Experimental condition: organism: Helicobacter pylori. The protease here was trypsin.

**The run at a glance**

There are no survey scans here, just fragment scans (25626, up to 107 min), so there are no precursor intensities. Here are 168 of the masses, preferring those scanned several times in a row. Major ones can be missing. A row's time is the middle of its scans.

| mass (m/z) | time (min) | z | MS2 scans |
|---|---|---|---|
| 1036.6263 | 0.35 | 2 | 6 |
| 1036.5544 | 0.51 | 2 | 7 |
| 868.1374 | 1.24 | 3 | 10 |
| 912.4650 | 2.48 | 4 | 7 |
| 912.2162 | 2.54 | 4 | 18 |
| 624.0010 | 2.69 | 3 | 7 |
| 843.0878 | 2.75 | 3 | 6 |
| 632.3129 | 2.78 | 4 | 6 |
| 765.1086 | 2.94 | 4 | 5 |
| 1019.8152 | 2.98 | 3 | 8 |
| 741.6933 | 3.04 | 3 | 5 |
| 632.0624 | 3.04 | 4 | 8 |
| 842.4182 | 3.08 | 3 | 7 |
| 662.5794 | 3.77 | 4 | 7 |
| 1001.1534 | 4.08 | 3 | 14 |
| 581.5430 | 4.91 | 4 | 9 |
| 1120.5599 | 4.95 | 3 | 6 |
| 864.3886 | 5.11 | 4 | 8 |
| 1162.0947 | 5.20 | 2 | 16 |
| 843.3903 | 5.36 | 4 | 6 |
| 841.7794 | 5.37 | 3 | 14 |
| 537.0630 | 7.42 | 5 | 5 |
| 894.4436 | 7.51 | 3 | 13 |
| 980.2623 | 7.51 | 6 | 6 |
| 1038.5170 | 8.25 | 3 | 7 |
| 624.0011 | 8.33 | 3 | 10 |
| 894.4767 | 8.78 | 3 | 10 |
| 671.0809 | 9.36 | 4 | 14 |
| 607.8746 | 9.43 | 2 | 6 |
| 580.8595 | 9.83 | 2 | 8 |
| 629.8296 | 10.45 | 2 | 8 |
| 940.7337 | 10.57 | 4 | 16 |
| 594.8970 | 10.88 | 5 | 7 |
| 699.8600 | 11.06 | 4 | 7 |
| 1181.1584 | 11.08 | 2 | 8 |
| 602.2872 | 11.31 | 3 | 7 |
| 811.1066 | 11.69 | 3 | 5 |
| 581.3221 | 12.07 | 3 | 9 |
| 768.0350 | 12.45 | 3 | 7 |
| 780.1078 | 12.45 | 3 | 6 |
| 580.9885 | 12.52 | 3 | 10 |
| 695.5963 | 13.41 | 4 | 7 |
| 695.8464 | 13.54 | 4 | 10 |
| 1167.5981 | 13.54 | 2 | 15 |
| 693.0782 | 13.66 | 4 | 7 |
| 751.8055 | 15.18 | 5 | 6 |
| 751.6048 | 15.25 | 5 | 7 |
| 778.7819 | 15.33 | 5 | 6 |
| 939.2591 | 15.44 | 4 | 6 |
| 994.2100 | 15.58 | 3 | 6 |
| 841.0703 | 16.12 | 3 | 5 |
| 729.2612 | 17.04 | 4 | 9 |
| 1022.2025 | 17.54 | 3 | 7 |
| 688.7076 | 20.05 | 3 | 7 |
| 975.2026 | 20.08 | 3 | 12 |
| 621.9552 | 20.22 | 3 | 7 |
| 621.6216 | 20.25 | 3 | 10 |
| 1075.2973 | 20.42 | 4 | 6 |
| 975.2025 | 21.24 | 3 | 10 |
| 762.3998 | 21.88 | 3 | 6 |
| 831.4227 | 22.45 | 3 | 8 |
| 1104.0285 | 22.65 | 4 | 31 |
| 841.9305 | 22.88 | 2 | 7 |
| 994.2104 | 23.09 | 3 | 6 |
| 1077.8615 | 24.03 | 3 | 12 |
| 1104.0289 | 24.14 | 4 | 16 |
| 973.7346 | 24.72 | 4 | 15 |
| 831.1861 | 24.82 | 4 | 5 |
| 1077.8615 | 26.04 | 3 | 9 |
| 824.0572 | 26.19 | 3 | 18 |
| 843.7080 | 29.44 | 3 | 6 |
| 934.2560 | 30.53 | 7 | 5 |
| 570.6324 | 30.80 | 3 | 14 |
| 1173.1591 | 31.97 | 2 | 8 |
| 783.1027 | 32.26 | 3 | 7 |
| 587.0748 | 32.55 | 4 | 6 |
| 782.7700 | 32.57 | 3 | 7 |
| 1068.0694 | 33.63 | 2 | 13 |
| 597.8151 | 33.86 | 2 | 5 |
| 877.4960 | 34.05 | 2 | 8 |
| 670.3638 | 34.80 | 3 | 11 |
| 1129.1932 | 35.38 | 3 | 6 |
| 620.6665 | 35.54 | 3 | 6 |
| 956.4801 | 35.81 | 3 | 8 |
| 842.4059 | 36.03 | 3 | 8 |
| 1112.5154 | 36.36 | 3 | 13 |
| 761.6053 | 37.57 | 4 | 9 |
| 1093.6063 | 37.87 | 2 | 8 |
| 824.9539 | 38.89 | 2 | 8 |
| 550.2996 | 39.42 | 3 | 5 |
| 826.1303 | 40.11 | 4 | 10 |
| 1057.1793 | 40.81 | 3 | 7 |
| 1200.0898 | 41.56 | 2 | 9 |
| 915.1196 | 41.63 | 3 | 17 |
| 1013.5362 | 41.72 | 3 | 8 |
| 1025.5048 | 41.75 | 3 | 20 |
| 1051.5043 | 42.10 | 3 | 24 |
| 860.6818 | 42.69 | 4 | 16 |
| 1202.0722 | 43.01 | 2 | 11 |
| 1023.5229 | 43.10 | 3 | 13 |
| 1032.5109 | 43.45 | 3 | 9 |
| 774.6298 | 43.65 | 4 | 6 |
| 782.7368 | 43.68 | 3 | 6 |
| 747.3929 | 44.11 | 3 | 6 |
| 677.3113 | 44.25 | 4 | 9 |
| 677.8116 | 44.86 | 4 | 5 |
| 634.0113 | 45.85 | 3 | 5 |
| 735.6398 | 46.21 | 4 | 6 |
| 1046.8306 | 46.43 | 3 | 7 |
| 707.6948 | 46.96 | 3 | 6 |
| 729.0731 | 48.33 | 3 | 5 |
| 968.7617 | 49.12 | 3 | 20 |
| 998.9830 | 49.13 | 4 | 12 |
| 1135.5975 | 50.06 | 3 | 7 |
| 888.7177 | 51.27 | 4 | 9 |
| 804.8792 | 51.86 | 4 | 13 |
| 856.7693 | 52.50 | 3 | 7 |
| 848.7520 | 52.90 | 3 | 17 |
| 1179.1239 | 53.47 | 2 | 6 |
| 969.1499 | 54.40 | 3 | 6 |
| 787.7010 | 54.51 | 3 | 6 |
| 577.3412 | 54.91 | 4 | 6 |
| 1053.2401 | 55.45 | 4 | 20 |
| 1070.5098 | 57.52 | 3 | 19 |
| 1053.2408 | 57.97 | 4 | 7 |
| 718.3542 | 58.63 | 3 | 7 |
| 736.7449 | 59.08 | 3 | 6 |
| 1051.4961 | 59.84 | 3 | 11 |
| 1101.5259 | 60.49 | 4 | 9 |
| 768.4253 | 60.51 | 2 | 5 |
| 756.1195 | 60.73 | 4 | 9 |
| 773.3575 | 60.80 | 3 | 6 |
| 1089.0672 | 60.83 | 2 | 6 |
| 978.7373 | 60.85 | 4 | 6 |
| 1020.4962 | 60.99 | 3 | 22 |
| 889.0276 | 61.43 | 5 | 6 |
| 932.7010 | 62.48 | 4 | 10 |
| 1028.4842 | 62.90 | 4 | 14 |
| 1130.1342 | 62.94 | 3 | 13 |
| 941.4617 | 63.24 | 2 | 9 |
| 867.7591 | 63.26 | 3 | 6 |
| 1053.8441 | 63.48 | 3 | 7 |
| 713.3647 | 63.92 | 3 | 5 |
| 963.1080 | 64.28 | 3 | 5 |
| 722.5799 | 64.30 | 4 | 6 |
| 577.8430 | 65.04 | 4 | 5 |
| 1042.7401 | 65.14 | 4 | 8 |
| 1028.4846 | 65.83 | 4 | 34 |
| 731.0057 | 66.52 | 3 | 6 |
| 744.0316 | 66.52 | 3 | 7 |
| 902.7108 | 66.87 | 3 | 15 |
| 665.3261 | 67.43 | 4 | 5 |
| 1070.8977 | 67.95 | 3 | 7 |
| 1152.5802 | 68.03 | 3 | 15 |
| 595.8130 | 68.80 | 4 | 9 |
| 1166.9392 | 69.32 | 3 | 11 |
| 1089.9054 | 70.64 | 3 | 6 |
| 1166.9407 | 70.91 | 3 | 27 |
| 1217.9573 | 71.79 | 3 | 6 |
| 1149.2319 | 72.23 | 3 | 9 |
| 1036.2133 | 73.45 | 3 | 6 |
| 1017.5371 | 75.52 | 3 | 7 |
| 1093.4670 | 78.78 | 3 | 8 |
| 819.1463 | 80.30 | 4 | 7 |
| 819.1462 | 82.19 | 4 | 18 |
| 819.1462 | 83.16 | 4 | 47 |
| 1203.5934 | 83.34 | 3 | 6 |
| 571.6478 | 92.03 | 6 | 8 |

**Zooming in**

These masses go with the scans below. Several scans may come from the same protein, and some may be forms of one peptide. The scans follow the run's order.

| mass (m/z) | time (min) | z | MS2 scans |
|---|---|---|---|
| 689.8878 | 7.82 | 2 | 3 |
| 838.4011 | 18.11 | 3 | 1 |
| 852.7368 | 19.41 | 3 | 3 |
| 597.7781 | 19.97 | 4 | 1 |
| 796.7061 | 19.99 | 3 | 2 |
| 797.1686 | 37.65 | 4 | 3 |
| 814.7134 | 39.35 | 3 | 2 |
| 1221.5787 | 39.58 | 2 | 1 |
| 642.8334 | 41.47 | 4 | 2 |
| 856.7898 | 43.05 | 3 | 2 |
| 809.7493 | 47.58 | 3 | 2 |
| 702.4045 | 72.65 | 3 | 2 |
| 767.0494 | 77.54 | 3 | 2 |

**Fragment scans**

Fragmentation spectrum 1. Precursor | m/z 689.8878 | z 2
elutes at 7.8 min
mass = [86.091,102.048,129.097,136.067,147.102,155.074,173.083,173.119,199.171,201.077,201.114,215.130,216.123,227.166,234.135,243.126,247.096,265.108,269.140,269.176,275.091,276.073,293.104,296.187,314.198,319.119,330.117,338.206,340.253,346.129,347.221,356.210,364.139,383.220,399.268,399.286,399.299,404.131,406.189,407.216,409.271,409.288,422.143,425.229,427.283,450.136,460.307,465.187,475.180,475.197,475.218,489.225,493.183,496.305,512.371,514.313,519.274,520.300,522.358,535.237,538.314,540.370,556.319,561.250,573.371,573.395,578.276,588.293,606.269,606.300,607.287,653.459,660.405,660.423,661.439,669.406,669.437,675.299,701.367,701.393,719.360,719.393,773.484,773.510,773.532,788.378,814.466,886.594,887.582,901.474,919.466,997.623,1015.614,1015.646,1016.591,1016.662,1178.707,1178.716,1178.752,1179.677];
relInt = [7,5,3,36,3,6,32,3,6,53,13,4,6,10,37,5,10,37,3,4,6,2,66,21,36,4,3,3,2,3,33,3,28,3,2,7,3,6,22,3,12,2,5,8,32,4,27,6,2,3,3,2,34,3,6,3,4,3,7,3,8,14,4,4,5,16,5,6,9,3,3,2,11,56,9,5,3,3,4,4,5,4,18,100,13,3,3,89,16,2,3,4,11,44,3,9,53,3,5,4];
Assigned peaks: 773.510 y(7)+; 886.594 y(8)+; 660.423 y(6)+; 1178.707 y(10)+; 1015.646 y(9)+; 493.183 b(4)+; 460.307 y(4)+; 573.395 y(5)+; 606.269 b(5)+; 719.360 b(6)+; 578.276 a(5)+; 997.623 y(9)-H2O+; 788.378 b(7)-H2O+; 535.237 internal EYEI; 919.466 b(8)+; 901.474 b(8)-H2O+; 475.180 b(4)-H2O+
Peptide call: AEYEILSLLISK
Match probability: 0.99
From: Transcriptional regulatory protein ArsR (arsR, O24973)

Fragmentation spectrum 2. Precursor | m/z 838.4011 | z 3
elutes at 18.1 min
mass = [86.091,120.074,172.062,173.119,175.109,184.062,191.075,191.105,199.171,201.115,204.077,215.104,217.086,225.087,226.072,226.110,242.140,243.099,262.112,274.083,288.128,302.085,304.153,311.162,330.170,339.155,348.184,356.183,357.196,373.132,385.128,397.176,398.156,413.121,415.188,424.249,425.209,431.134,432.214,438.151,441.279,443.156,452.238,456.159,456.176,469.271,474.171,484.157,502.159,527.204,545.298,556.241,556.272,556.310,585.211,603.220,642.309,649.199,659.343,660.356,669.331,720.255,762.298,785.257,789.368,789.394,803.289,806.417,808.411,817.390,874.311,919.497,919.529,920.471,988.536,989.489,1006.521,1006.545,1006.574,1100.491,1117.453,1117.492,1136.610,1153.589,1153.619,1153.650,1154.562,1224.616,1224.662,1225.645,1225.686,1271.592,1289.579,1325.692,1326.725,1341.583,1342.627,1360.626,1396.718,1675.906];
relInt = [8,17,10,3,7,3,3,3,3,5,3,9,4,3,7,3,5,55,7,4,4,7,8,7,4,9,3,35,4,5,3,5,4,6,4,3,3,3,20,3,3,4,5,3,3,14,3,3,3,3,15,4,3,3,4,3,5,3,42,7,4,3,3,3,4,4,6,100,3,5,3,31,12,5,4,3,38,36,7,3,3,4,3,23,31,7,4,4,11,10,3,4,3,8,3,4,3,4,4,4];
Assigned peaks: 806.417 y(6)+; 659.343 y(5)+; 1006.521 y(8)+; 919.497 y(7)+; 1153.589 y(9)+; 432.214 y(3)+; 545.298 y(4)+; 469.271 b(5)+; 1325.692 y(11)+; 373.132 internal N(+0.98)GEA; 642.309 y(5)-NH3+; 415.188 y(3)-NH3+; 789.394 y(6)-NH3+; 1396.718 y(12)+; 1360.626 b(14)+; 1117.492 b(11)+; 1224.616 y(10)+; 669.331 b(7)-H2O+; 988.536 y(8)-H2O+; 441.279 a(5)+; 989.489 y(8)-NH3+; 556.310 b(6)+; 1289.579 b(13)+
Peptide call: NGALISMEN(+0.98)GEATAFSLFNIQER
Match probability: 0.90
From: Large ribosomal subunit assembly factor BipA (bipA, O25225)

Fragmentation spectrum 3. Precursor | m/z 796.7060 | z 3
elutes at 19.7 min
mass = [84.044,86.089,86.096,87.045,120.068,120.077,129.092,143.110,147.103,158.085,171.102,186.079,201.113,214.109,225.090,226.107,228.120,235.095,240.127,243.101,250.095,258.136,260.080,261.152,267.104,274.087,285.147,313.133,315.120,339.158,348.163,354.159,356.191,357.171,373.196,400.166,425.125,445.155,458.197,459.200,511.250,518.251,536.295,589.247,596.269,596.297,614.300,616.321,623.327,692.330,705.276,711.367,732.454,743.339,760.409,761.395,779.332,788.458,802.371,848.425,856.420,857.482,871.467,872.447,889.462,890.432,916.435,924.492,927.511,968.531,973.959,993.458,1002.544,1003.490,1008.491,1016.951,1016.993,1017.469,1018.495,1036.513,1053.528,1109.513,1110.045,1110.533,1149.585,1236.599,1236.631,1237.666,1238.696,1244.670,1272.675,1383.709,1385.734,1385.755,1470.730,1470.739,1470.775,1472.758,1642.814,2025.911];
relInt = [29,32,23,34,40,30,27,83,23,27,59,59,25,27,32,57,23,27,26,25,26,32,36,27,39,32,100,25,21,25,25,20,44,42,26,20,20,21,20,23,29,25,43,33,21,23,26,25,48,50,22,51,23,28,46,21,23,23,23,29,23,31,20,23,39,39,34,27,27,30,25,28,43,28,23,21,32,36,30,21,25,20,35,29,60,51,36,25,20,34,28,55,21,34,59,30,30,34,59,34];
Assigned peaks: 1149.585 y(9)+; 1642.814 y(14)+; 1470.730 y(12)+; 1383.709 y(11)+; 760.409 y(6)+; 356.191 b(4)+; 1002.544 y(8)+; 1236.631 y(10)+; 84.044 imm. E-H2O; 86.096 imm. L/I; 1016.951 y(18)++; 1109.513 y(20)++
Peptide call: AVNASDGMTASFSFLEHSFLEK
Match probability: 0.90
From: GMP synthase [glutamine-hydrolyzing] (guaA, Q9ZKG4)

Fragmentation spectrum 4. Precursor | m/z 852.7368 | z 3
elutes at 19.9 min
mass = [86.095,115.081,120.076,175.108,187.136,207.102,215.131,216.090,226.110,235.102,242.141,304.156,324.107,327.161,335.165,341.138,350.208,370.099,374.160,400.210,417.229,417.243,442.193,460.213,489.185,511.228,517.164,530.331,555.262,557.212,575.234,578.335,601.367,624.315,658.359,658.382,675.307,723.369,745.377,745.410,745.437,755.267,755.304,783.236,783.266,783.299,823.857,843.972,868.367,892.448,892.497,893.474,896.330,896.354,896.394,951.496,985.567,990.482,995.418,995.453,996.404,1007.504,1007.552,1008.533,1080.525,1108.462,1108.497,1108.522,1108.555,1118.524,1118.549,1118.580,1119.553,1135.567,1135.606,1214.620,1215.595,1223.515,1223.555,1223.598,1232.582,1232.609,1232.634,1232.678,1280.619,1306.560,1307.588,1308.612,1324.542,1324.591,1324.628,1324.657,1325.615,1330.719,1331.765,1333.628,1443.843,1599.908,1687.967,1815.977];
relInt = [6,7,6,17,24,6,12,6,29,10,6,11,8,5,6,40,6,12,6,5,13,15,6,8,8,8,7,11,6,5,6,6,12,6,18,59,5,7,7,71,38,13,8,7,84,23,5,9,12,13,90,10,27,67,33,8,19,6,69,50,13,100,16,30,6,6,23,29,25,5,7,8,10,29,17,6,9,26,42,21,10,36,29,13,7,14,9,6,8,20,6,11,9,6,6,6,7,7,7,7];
Assigned peaks: 1007.504 y(9)+; 892.497 y(8)+; 783.266 b(6)+; 745.410 y(7)+; 995.418 b(8)+; 896.354 b(7)+; 658.382 y(6)+; 1223.555 b(10)+; 1232.634 y(11)+; 1135.567 y(10)+; 1108.522 b(9)+; 1324.591 b(11)+; 417.243 y(3)+; 1306.560 b(11)-H2O+; 601.367 y(5)+; 370.099 b(3)+; 530.331 y(4)+; 304.156 y(2)+; 1215.595 y(11)-NH3+; 511.228 internal PFEH; 517.164 b(4)+; 1118.549 y(10)-NH3+; 990.482 y(9)-NH3+; 442.193 internal DTPQ; 86.095 imm. L/I; 1214.620 y(11)-H2O+; 823.857 b(14)-H2O++; 1118.524 b(20)-NH3++; 400.210 y(3)-NH3+
Peptide call: C(+39.99)EPFEHLVIDTPQDFSGAIIER
Match probability: 0.70
Alternative assignments: other 0.30
From: Large ribosomal subunit assembly factor BipA (bipA, O25225), if the peptide is right

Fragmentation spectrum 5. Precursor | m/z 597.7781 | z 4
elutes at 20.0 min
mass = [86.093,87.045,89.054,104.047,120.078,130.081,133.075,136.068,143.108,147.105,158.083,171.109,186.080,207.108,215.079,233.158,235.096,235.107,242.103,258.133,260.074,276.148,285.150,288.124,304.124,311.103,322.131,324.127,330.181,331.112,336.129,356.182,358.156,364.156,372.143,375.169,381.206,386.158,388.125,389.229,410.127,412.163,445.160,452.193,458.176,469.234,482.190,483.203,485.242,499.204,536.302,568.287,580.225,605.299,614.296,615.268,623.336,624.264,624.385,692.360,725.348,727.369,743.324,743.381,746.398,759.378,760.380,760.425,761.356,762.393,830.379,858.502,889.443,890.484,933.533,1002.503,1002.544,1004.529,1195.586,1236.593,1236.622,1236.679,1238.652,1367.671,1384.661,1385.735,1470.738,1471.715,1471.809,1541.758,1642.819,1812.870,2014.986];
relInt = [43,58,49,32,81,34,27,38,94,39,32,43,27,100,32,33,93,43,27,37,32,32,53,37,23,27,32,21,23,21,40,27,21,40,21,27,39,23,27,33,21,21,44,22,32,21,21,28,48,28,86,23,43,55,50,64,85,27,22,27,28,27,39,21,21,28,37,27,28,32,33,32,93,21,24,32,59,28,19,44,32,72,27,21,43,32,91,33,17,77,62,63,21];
Same neutral mass as scan 3, at another charge and at about the same time. Recurring here: scan 3's y(8)+, y(10)+, y(12)+ and y(14)+.
Assigned peaks: 889.443 y(7)+; 1470.738 y(12)+; 536.302 y(4)+; 623.336 y(5)+; 1541.758 y(13)+; 615.268 b(7)+; 1812.870 y(16)-H2O+; 1642.819 y(14)+; 1002.544 y(8)+; 762.393 y(13)-H2O++; 1236.622 y(10)+; 692.360 y(11)++; 743.381 y(6)-NH3+
Peptide call: AVNASDGMTASFSFLEHSFLEK
Match probability: 0.90
From: GMP synthase [glutamine-hydrolyzing] (guaA, Q9ZKG4)

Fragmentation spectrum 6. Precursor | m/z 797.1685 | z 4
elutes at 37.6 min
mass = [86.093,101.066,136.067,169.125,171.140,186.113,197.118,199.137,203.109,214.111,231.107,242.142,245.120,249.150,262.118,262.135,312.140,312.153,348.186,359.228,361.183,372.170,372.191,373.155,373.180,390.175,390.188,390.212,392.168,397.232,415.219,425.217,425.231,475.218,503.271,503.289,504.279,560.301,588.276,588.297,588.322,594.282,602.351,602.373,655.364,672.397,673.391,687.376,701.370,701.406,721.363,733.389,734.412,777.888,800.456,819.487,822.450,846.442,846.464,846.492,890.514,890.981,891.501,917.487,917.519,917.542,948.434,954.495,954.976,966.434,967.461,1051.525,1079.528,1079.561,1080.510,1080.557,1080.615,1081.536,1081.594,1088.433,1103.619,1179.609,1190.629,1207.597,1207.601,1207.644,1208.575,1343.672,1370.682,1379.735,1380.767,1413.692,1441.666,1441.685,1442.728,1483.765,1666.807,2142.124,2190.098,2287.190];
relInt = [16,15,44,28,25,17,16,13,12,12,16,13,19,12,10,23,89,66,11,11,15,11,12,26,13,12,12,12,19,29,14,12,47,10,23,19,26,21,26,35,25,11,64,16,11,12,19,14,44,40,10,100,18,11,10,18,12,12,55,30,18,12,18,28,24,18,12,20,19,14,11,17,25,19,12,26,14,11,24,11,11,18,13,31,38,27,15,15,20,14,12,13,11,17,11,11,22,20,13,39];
Assigned peaks: 733.389 y(6)+; 602.351 y(5)+; 846.464 y(7)+; 2287.190 y(20)+; 1080.557 y(9)+; 917.519 y(8)+; 262.135 y(2)+; 503.289 y(4)+; 1190.629 y(10)-H2O+; 2190.098 y(19)+; 372.191 y(3)-H2O+
Peptide call: VVPVDIYLPGC(+57.02)APRPETLQYALMVLQDK
Match probability: 0.90
From: NADH-quinone oxidoreductase subunit B (nuoB, O25851)

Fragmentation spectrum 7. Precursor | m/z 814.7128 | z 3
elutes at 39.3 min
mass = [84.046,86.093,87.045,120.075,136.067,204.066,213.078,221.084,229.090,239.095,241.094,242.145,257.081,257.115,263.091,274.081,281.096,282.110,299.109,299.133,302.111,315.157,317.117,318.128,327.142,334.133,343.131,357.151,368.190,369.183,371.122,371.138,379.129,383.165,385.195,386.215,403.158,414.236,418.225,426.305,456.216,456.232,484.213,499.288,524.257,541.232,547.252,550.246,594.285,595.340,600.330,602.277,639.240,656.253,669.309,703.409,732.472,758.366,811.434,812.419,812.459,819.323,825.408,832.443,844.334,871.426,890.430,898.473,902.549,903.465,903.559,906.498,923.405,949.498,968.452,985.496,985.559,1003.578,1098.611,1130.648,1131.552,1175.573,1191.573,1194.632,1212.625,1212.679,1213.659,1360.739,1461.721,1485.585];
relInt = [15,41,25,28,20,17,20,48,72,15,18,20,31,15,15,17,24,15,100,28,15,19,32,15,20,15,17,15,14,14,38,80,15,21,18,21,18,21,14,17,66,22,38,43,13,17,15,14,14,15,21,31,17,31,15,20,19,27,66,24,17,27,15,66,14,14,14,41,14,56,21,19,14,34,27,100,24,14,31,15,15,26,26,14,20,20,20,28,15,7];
Assigned peaks: 985.496 y(9)+; 371.138 b(3)+; 811.434 y(7)+; 499.288 y(4)+; 86.093 imm. L/I; 898.473 y(8)+; 484.213 b(4)+; 1098.611 y(10)+; 819.323 b(7)+; 812.419 y(14)++; 1212.625 y(11)+; 541.232 b(5)+; 639.240 b(6)-NH3+; 1194.632 y(11)-H2O+
Peptide call: C(+57.02)LN(-17.03)IGDYYTFNLSSPNTPNLR
Match probability: 0.40
Alternative assignments: other 0.60
From: Dihydroorotate dehydrogenase (quinone) (pyrD, O25655), if the peptide is right

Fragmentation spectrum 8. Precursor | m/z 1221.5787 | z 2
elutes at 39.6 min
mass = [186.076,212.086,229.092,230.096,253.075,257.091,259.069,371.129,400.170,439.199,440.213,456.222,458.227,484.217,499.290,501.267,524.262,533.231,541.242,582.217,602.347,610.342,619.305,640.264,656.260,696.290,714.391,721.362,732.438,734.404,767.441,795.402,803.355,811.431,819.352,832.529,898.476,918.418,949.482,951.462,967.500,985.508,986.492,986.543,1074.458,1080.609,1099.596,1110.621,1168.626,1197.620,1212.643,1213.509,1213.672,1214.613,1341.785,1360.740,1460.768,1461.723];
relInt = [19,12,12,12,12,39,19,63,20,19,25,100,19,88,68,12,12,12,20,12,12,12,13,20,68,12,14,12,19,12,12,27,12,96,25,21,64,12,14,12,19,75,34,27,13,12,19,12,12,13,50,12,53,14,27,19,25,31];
Assigned peaks: 811.431 y(7)+; 484.217 b(4)+; 985.508 y(9)+; 499.290 y(4)+; 656.260 b(6)+; 898.476 y(8)+; 1212.643 y(11)+; 257.091 b(2)+; 1460.768 y(13)+; 541.242 b(5)+; 967.500 y(9)-H2O+; 714.391 y(6)+; 951.462 y(16)++; 1213.509 b(10)-NH3+
Peptide call: C(+39.99)LNIGDYYTFNLSSPNTPNLR
Match probability: 0.70
Alternative assignments: other 0.30
From: Dihydroorotate dehydrogenase (quinone) (pyrD, O25655), if the peptide is right

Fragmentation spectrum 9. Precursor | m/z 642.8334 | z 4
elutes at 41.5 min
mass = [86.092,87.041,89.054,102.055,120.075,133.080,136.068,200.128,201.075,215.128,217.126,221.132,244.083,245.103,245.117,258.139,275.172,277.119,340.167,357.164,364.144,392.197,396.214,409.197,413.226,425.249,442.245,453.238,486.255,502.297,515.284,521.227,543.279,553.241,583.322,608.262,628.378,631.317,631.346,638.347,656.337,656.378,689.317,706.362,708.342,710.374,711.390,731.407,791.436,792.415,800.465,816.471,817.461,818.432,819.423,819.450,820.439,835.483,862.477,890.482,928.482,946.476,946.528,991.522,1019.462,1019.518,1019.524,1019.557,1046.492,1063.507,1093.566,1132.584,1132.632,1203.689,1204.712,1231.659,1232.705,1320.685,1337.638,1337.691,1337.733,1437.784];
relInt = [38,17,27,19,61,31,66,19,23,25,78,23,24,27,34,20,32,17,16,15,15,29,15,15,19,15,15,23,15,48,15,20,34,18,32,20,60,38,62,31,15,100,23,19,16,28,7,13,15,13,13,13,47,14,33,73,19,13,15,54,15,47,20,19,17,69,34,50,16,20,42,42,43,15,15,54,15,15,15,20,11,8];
Assigned peaks: 656.378 b(6)+; 1019.518 b(9)+; 631.346 y(5)+; 628.378 a(6)+; 890.482 b(8)+; 1231.659 b(11)+; 502.297 y(4)+; 946.476 y(8)+; 1132.584 b(10)+; 1093.566 y(9)+; 543.279 b(5)+; 819.423 b(7)+; 275.172 y(2)+; 638.347 precursor-H2O++++; 392.197 internal PFF; 710.374 y(12)-NH3++; 1337.691 y(11)+; 102.055 imm. E; 991.522 a(9)+; 862.477 a(8)+; 928.482 y(8)-H2O+
Peptide call: LRESGIYAEIVPFFESVENIQK
Match probability: 0.99
From: GMP synthase [glutamine-hydrolyzing] (guaA, Q9ZKG4)

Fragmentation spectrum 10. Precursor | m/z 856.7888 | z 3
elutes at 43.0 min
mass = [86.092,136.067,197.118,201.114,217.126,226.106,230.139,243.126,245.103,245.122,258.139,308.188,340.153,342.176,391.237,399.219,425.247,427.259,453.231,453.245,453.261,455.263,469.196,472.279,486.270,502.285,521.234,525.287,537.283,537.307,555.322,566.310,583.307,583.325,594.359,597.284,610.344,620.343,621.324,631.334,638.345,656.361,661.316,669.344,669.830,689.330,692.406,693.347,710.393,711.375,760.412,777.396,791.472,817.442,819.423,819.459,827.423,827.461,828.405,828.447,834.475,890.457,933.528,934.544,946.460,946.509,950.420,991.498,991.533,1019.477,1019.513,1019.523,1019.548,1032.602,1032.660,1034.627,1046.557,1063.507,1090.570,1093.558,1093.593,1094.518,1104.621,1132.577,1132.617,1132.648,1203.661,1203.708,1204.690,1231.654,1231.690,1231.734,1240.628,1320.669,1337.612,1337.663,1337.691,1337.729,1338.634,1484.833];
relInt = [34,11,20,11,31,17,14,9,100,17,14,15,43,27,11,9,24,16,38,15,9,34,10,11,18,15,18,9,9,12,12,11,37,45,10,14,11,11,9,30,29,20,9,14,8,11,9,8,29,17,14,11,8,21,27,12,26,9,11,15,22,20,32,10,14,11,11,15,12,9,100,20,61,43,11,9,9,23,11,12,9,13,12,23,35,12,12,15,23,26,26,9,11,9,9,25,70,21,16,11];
The same neutral mass as scan 9, in a different charge state. Shared peaks include scan 9's b(7)+, b(9)+, b(11)+, y(5)+, y(9)+ and y(11)+.
Assigned peaks: 1019.513 b(9)+; 1132.617 b(10)+; 631.334 y(5)+; 819.423 b(7)+; 1231.654 b(11)+; 1337.663 y(11)+; 817.442 y(7)+; 656.361 b(6)+; 890.457 b(8)+; 486.270 b(4)+; 669.344 y(11)++; 1093.558 y(9)+; 1240.628 y(10)+; 525.287 b(5)-H2O+; 1320.669 y(11)-NH3+
Peptide call: LRESGIYAEIVPFFESVENIQK
Match probability: 0.99
From: GMP synthase [glutamine-hydrolyzing] (guaA, Q9ZKG4)

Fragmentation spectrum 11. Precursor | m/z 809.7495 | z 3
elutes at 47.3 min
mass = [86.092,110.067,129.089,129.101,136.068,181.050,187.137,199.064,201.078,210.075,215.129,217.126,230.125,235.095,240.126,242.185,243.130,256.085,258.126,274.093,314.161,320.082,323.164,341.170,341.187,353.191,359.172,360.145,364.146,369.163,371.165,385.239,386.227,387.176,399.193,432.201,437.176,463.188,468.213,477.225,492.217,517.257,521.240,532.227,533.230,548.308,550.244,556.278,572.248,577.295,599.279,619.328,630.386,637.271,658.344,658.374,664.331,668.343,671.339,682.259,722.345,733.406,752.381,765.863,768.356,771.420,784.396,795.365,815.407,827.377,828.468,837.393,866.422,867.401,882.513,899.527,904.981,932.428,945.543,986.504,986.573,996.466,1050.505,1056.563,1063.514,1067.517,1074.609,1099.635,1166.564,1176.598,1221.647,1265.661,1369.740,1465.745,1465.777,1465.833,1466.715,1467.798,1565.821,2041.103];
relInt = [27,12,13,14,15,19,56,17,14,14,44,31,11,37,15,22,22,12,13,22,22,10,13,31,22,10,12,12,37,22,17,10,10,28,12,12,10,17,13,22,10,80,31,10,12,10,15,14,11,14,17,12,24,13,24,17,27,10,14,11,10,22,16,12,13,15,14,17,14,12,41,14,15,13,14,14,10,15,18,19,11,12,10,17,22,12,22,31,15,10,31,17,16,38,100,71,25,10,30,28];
Assigned peaks: 1465.777 y(12)+; 1221.647 y(10)+; 2041.103 y(17)+; 630.386 y(5)+; 945.543 y(8)+; 1056.563 y(9)-H2O+; 550.244 b(5)+
Peptide call: ESGIYAEIVPFFESVENIQKK
Match probability: 0.90
From: GMP synthase [glutamine-hydrolyzing] (guaA, Q9ZKG4)

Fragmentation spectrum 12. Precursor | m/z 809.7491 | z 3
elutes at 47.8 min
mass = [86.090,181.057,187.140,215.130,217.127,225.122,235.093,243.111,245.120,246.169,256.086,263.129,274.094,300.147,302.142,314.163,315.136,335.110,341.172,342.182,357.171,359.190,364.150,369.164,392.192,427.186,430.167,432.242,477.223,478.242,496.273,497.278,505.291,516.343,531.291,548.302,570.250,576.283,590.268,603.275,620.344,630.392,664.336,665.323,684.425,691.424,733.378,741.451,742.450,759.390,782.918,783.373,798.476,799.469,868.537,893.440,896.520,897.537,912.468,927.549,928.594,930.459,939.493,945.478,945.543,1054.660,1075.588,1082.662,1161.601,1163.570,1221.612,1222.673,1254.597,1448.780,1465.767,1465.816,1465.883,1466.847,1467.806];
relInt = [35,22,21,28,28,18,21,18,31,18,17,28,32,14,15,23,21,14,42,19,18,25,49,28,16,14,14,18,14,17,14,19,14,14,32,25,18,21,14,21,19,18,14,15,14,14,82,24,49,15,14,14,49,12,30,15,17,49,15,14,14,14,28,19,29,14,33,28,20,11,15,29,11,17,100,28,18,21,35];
The same precursor as scan 11. Recurring here: that scan's y(5)+, y(8)+ and y(12)+.
Assigned peaks: 1465.767 y(12)+; 733.378 y(12)++; 945.543 y(8)+; 939.493 y(16)++; 603.275 b(6)-H2O+; 630.392 y(5)+; 256.086 b(3)-H2O+; 516.343 y(4)+; 782.918 y(13)++
Peptide call: ESGIYAEIVPFFESVENIQKK
Match probability: 0.90
From: GMP synthase [glutamine-hydrolyzing] (guaA, Q9ZKG4)

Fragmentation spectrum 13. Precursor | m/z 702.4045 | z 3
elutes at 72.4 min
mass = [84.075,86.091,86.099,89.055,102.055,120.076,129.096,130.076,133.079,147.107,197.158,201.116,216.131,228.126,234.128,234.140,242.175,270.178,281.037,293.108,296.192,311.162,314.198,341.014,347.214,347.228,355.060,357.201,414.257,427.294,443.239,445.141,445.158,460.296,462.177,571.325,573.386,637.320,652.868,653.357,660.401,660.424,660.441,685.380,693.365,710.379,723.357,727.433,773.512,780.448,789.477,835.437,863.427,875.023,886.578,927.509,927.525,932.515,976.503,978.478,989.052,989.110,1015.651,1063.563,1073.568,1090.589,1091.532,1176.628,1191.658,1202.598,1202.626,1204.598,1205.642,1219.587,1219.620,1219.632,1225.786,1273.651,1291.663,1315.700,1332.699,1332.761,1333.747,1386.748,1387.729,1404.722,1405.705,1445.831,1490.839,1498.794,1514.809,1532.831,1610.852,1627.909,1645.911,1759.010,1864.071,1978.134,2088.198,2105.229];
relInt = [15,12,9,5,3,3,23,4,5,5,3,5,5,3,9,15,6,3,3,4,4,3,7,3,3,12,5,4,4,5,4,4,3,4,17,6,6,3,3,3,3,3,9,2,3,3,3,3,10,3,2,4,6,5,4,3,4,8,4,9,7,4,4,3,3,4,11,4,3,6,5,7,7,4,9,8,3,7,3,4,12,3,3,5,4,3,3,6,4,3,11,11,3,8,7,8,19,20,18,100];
Compared with scan 1, this peptide measures about 726.43 Da heavier. The peaks in common include that scan's y(5)+, y(6)+, y(7)+ and y(9)+. Shifted by that mass: scan 1's b(4)+ to 1219.632 (b(10)+ here), b(5)+ to 1332.699 (b(11)+ here), b(8)+ to 1645.911 (b(14)+ here).
Assigned peaks: 2105.229 precursor+; 1864.071 y(16)+; 347.228 y(3)+; 1332.699 b(11)+; 1514.809 b(13)-H2O+; 1532.831 b(13)+; 773.512 y(7)+; 86.099 imm. L/I; 1219.632 b(10)+; 1759.010 b(15)+; 1627.909 b(14)-H2O+; 932.515 y(16)++; 989.052 y(17)++; 1645.911 b(14)+; 573.386 y(5)+; 1202.598 b(10)-NH3+; 216.131 y(2)-H2O+; 875.023 y(15)++; 427.294 internal ILSL; 1090.589 b(9)+; 1315.700 b(11)-NH3+; 927.525 b(8)+; 1015.651 y(9)+; 660.424 y(6)+; 102.055 imm. E; 727.433 b(6)+; 1073.568 b(9)-NH3+
Peptide call: KLDLTRAEYEILSLLISK
Match probability: 0.99
From: Transcriptional regulatory protein ArsR (arsR, O24973)

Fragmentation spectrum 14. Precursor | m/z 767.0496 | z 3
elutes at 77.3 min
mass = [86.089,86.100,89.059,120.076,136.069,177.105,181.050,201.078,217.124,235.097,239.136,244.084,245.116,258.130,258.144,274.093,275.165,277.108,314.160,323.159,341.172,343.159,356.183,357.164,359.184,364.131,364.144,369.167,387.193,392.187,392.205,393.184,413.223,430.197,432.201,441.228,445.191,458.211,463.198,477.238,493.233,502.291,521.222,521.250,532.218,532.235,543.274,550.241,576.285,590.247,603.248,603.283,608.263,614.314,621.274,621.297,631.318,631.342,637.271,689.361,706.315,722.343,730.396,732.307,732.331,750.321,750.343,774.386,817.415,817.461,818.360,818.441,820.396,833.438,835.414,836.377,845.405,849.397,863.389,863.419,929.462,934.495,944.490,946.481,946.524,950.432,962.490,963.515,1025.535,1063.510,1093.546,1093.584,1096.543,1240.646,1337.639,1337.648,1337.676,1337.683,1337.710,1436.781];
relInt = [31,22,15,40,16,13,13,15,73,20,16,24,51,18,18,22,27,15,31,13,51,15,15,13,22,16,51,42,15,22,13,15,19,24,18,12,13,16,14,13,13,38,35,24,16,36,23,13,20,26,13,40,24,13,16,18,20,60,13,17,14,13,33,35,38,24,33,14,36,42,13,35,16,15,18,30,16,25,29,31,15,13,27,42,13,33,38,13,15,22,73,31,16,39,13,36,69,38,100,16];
Compared with scan 11, this peptide measures about 128.10 Da lighter. The peaks in common include that scan's b(5)+. Shifted by that mass: that scan's y(5)+ to 502.291 (y(4)+ here), y(10)+ to 1093.546 (y(9)+ here), y(12)+ to 1337.676 (y(11)+ here).
Assigned peaks: 1093.546 y(9)+; 1337.676 y(11)+; 631.342 y(5)+; 946.481 y(8)+; 603.283 b(6)-H2O+; 1240.646 y(10)+; 502.291 y(4)+; 732.331 b(7)-H2O+; 962.490 b(9)+; 532.235 b(5)-H2O+; 730.396 y(6)+; 863.419 b(8)+; 944.490 b(9)-H2O+; 430.197 internal SVEN; 750.321 b(7)+; 258.144 y(2)-NH3+; 621.297 b(6)+; 845.405 b(8)-H2O+; 387.193 b(4)+; 929.462 y(8)-NH3+; 445.191 internal ESVE; 614.314 y(5)-NH3+; 477.238 internal IYAE; 550.241 b(5)+; 934.495 a(9)+
Peptide call: ESGIYAEIVPFFESVENIQK
Match probability: 0.99
From: GMP synthase [glutamine-hydrolyzing] (guaA, Q9ZKG4)

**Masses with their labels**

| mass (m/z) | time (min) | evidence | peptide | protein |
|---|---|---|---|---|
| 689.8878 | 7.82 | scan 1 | AEYEILSLLISK | arsR |
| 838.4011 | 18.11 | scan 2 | NGALISMEN(+0.98)GEATAFSLFNIQER | bipA |
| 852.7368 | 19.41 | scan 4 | C(+39.99)EPFEHLVIDTPQDFSGAIIER (uncertain) | bipA, if the peptide is right |
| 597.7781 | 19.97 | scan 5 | AVNASDGMTASFSFLEHSFLEK | guaA |
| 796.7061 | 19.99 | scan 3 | AVNASDGMTASFSFLEHSFLEK | guaA |
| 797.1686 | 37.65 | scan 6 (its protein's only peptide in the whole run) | VVPVDIYLPGC(+57.02)APRPETLQYALMVLQDK | nuoB (rests on one peptide) |
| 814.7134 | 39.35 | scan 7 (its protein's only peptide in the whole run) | C(+57.02)LN(-17.03)IGDYYTFNLSSPNTPNLR (only a guess) | pyrD, if the peptide is right (rests on one peptide) |
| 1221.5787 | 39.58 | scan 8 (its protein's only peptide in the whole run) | C(+39.99)LNIGDYYTFNLSSPNTPNLR (uncertain) | pyrD, if the peptide is right (rests on one peptide) |
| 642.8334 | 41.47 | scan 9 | LRESGIYAEIVPFFESVENIQK | guaA |
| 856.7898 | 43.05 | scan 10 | LRESGIYAEIVPFFESVENIQK | guaA |
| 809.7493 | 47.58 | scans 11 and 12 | ESGIYAEIVPFFESVENIQKK | guaA |
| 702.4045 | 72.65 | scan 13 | KLDLTRAEYEILSLLISK | arsR |
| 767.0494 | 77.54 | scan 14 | ESGIYAEIVPFFESVENIQK | guaA |

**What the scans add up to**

- Scans 1 and 13: 2 peptides of Transcriptional regulatory protein ArsR (arsR, O24973). These scans cover residues 149-166 of its 225 residues.
- Scans 3, 5, 9, 10, 11, 12 and 14: 4 peptides of GMP synthase [glutamine-hydrolyzing] (guaA, Q9ZKG4). These scans cover residues 19-41 and 457-478 of its 508 residues.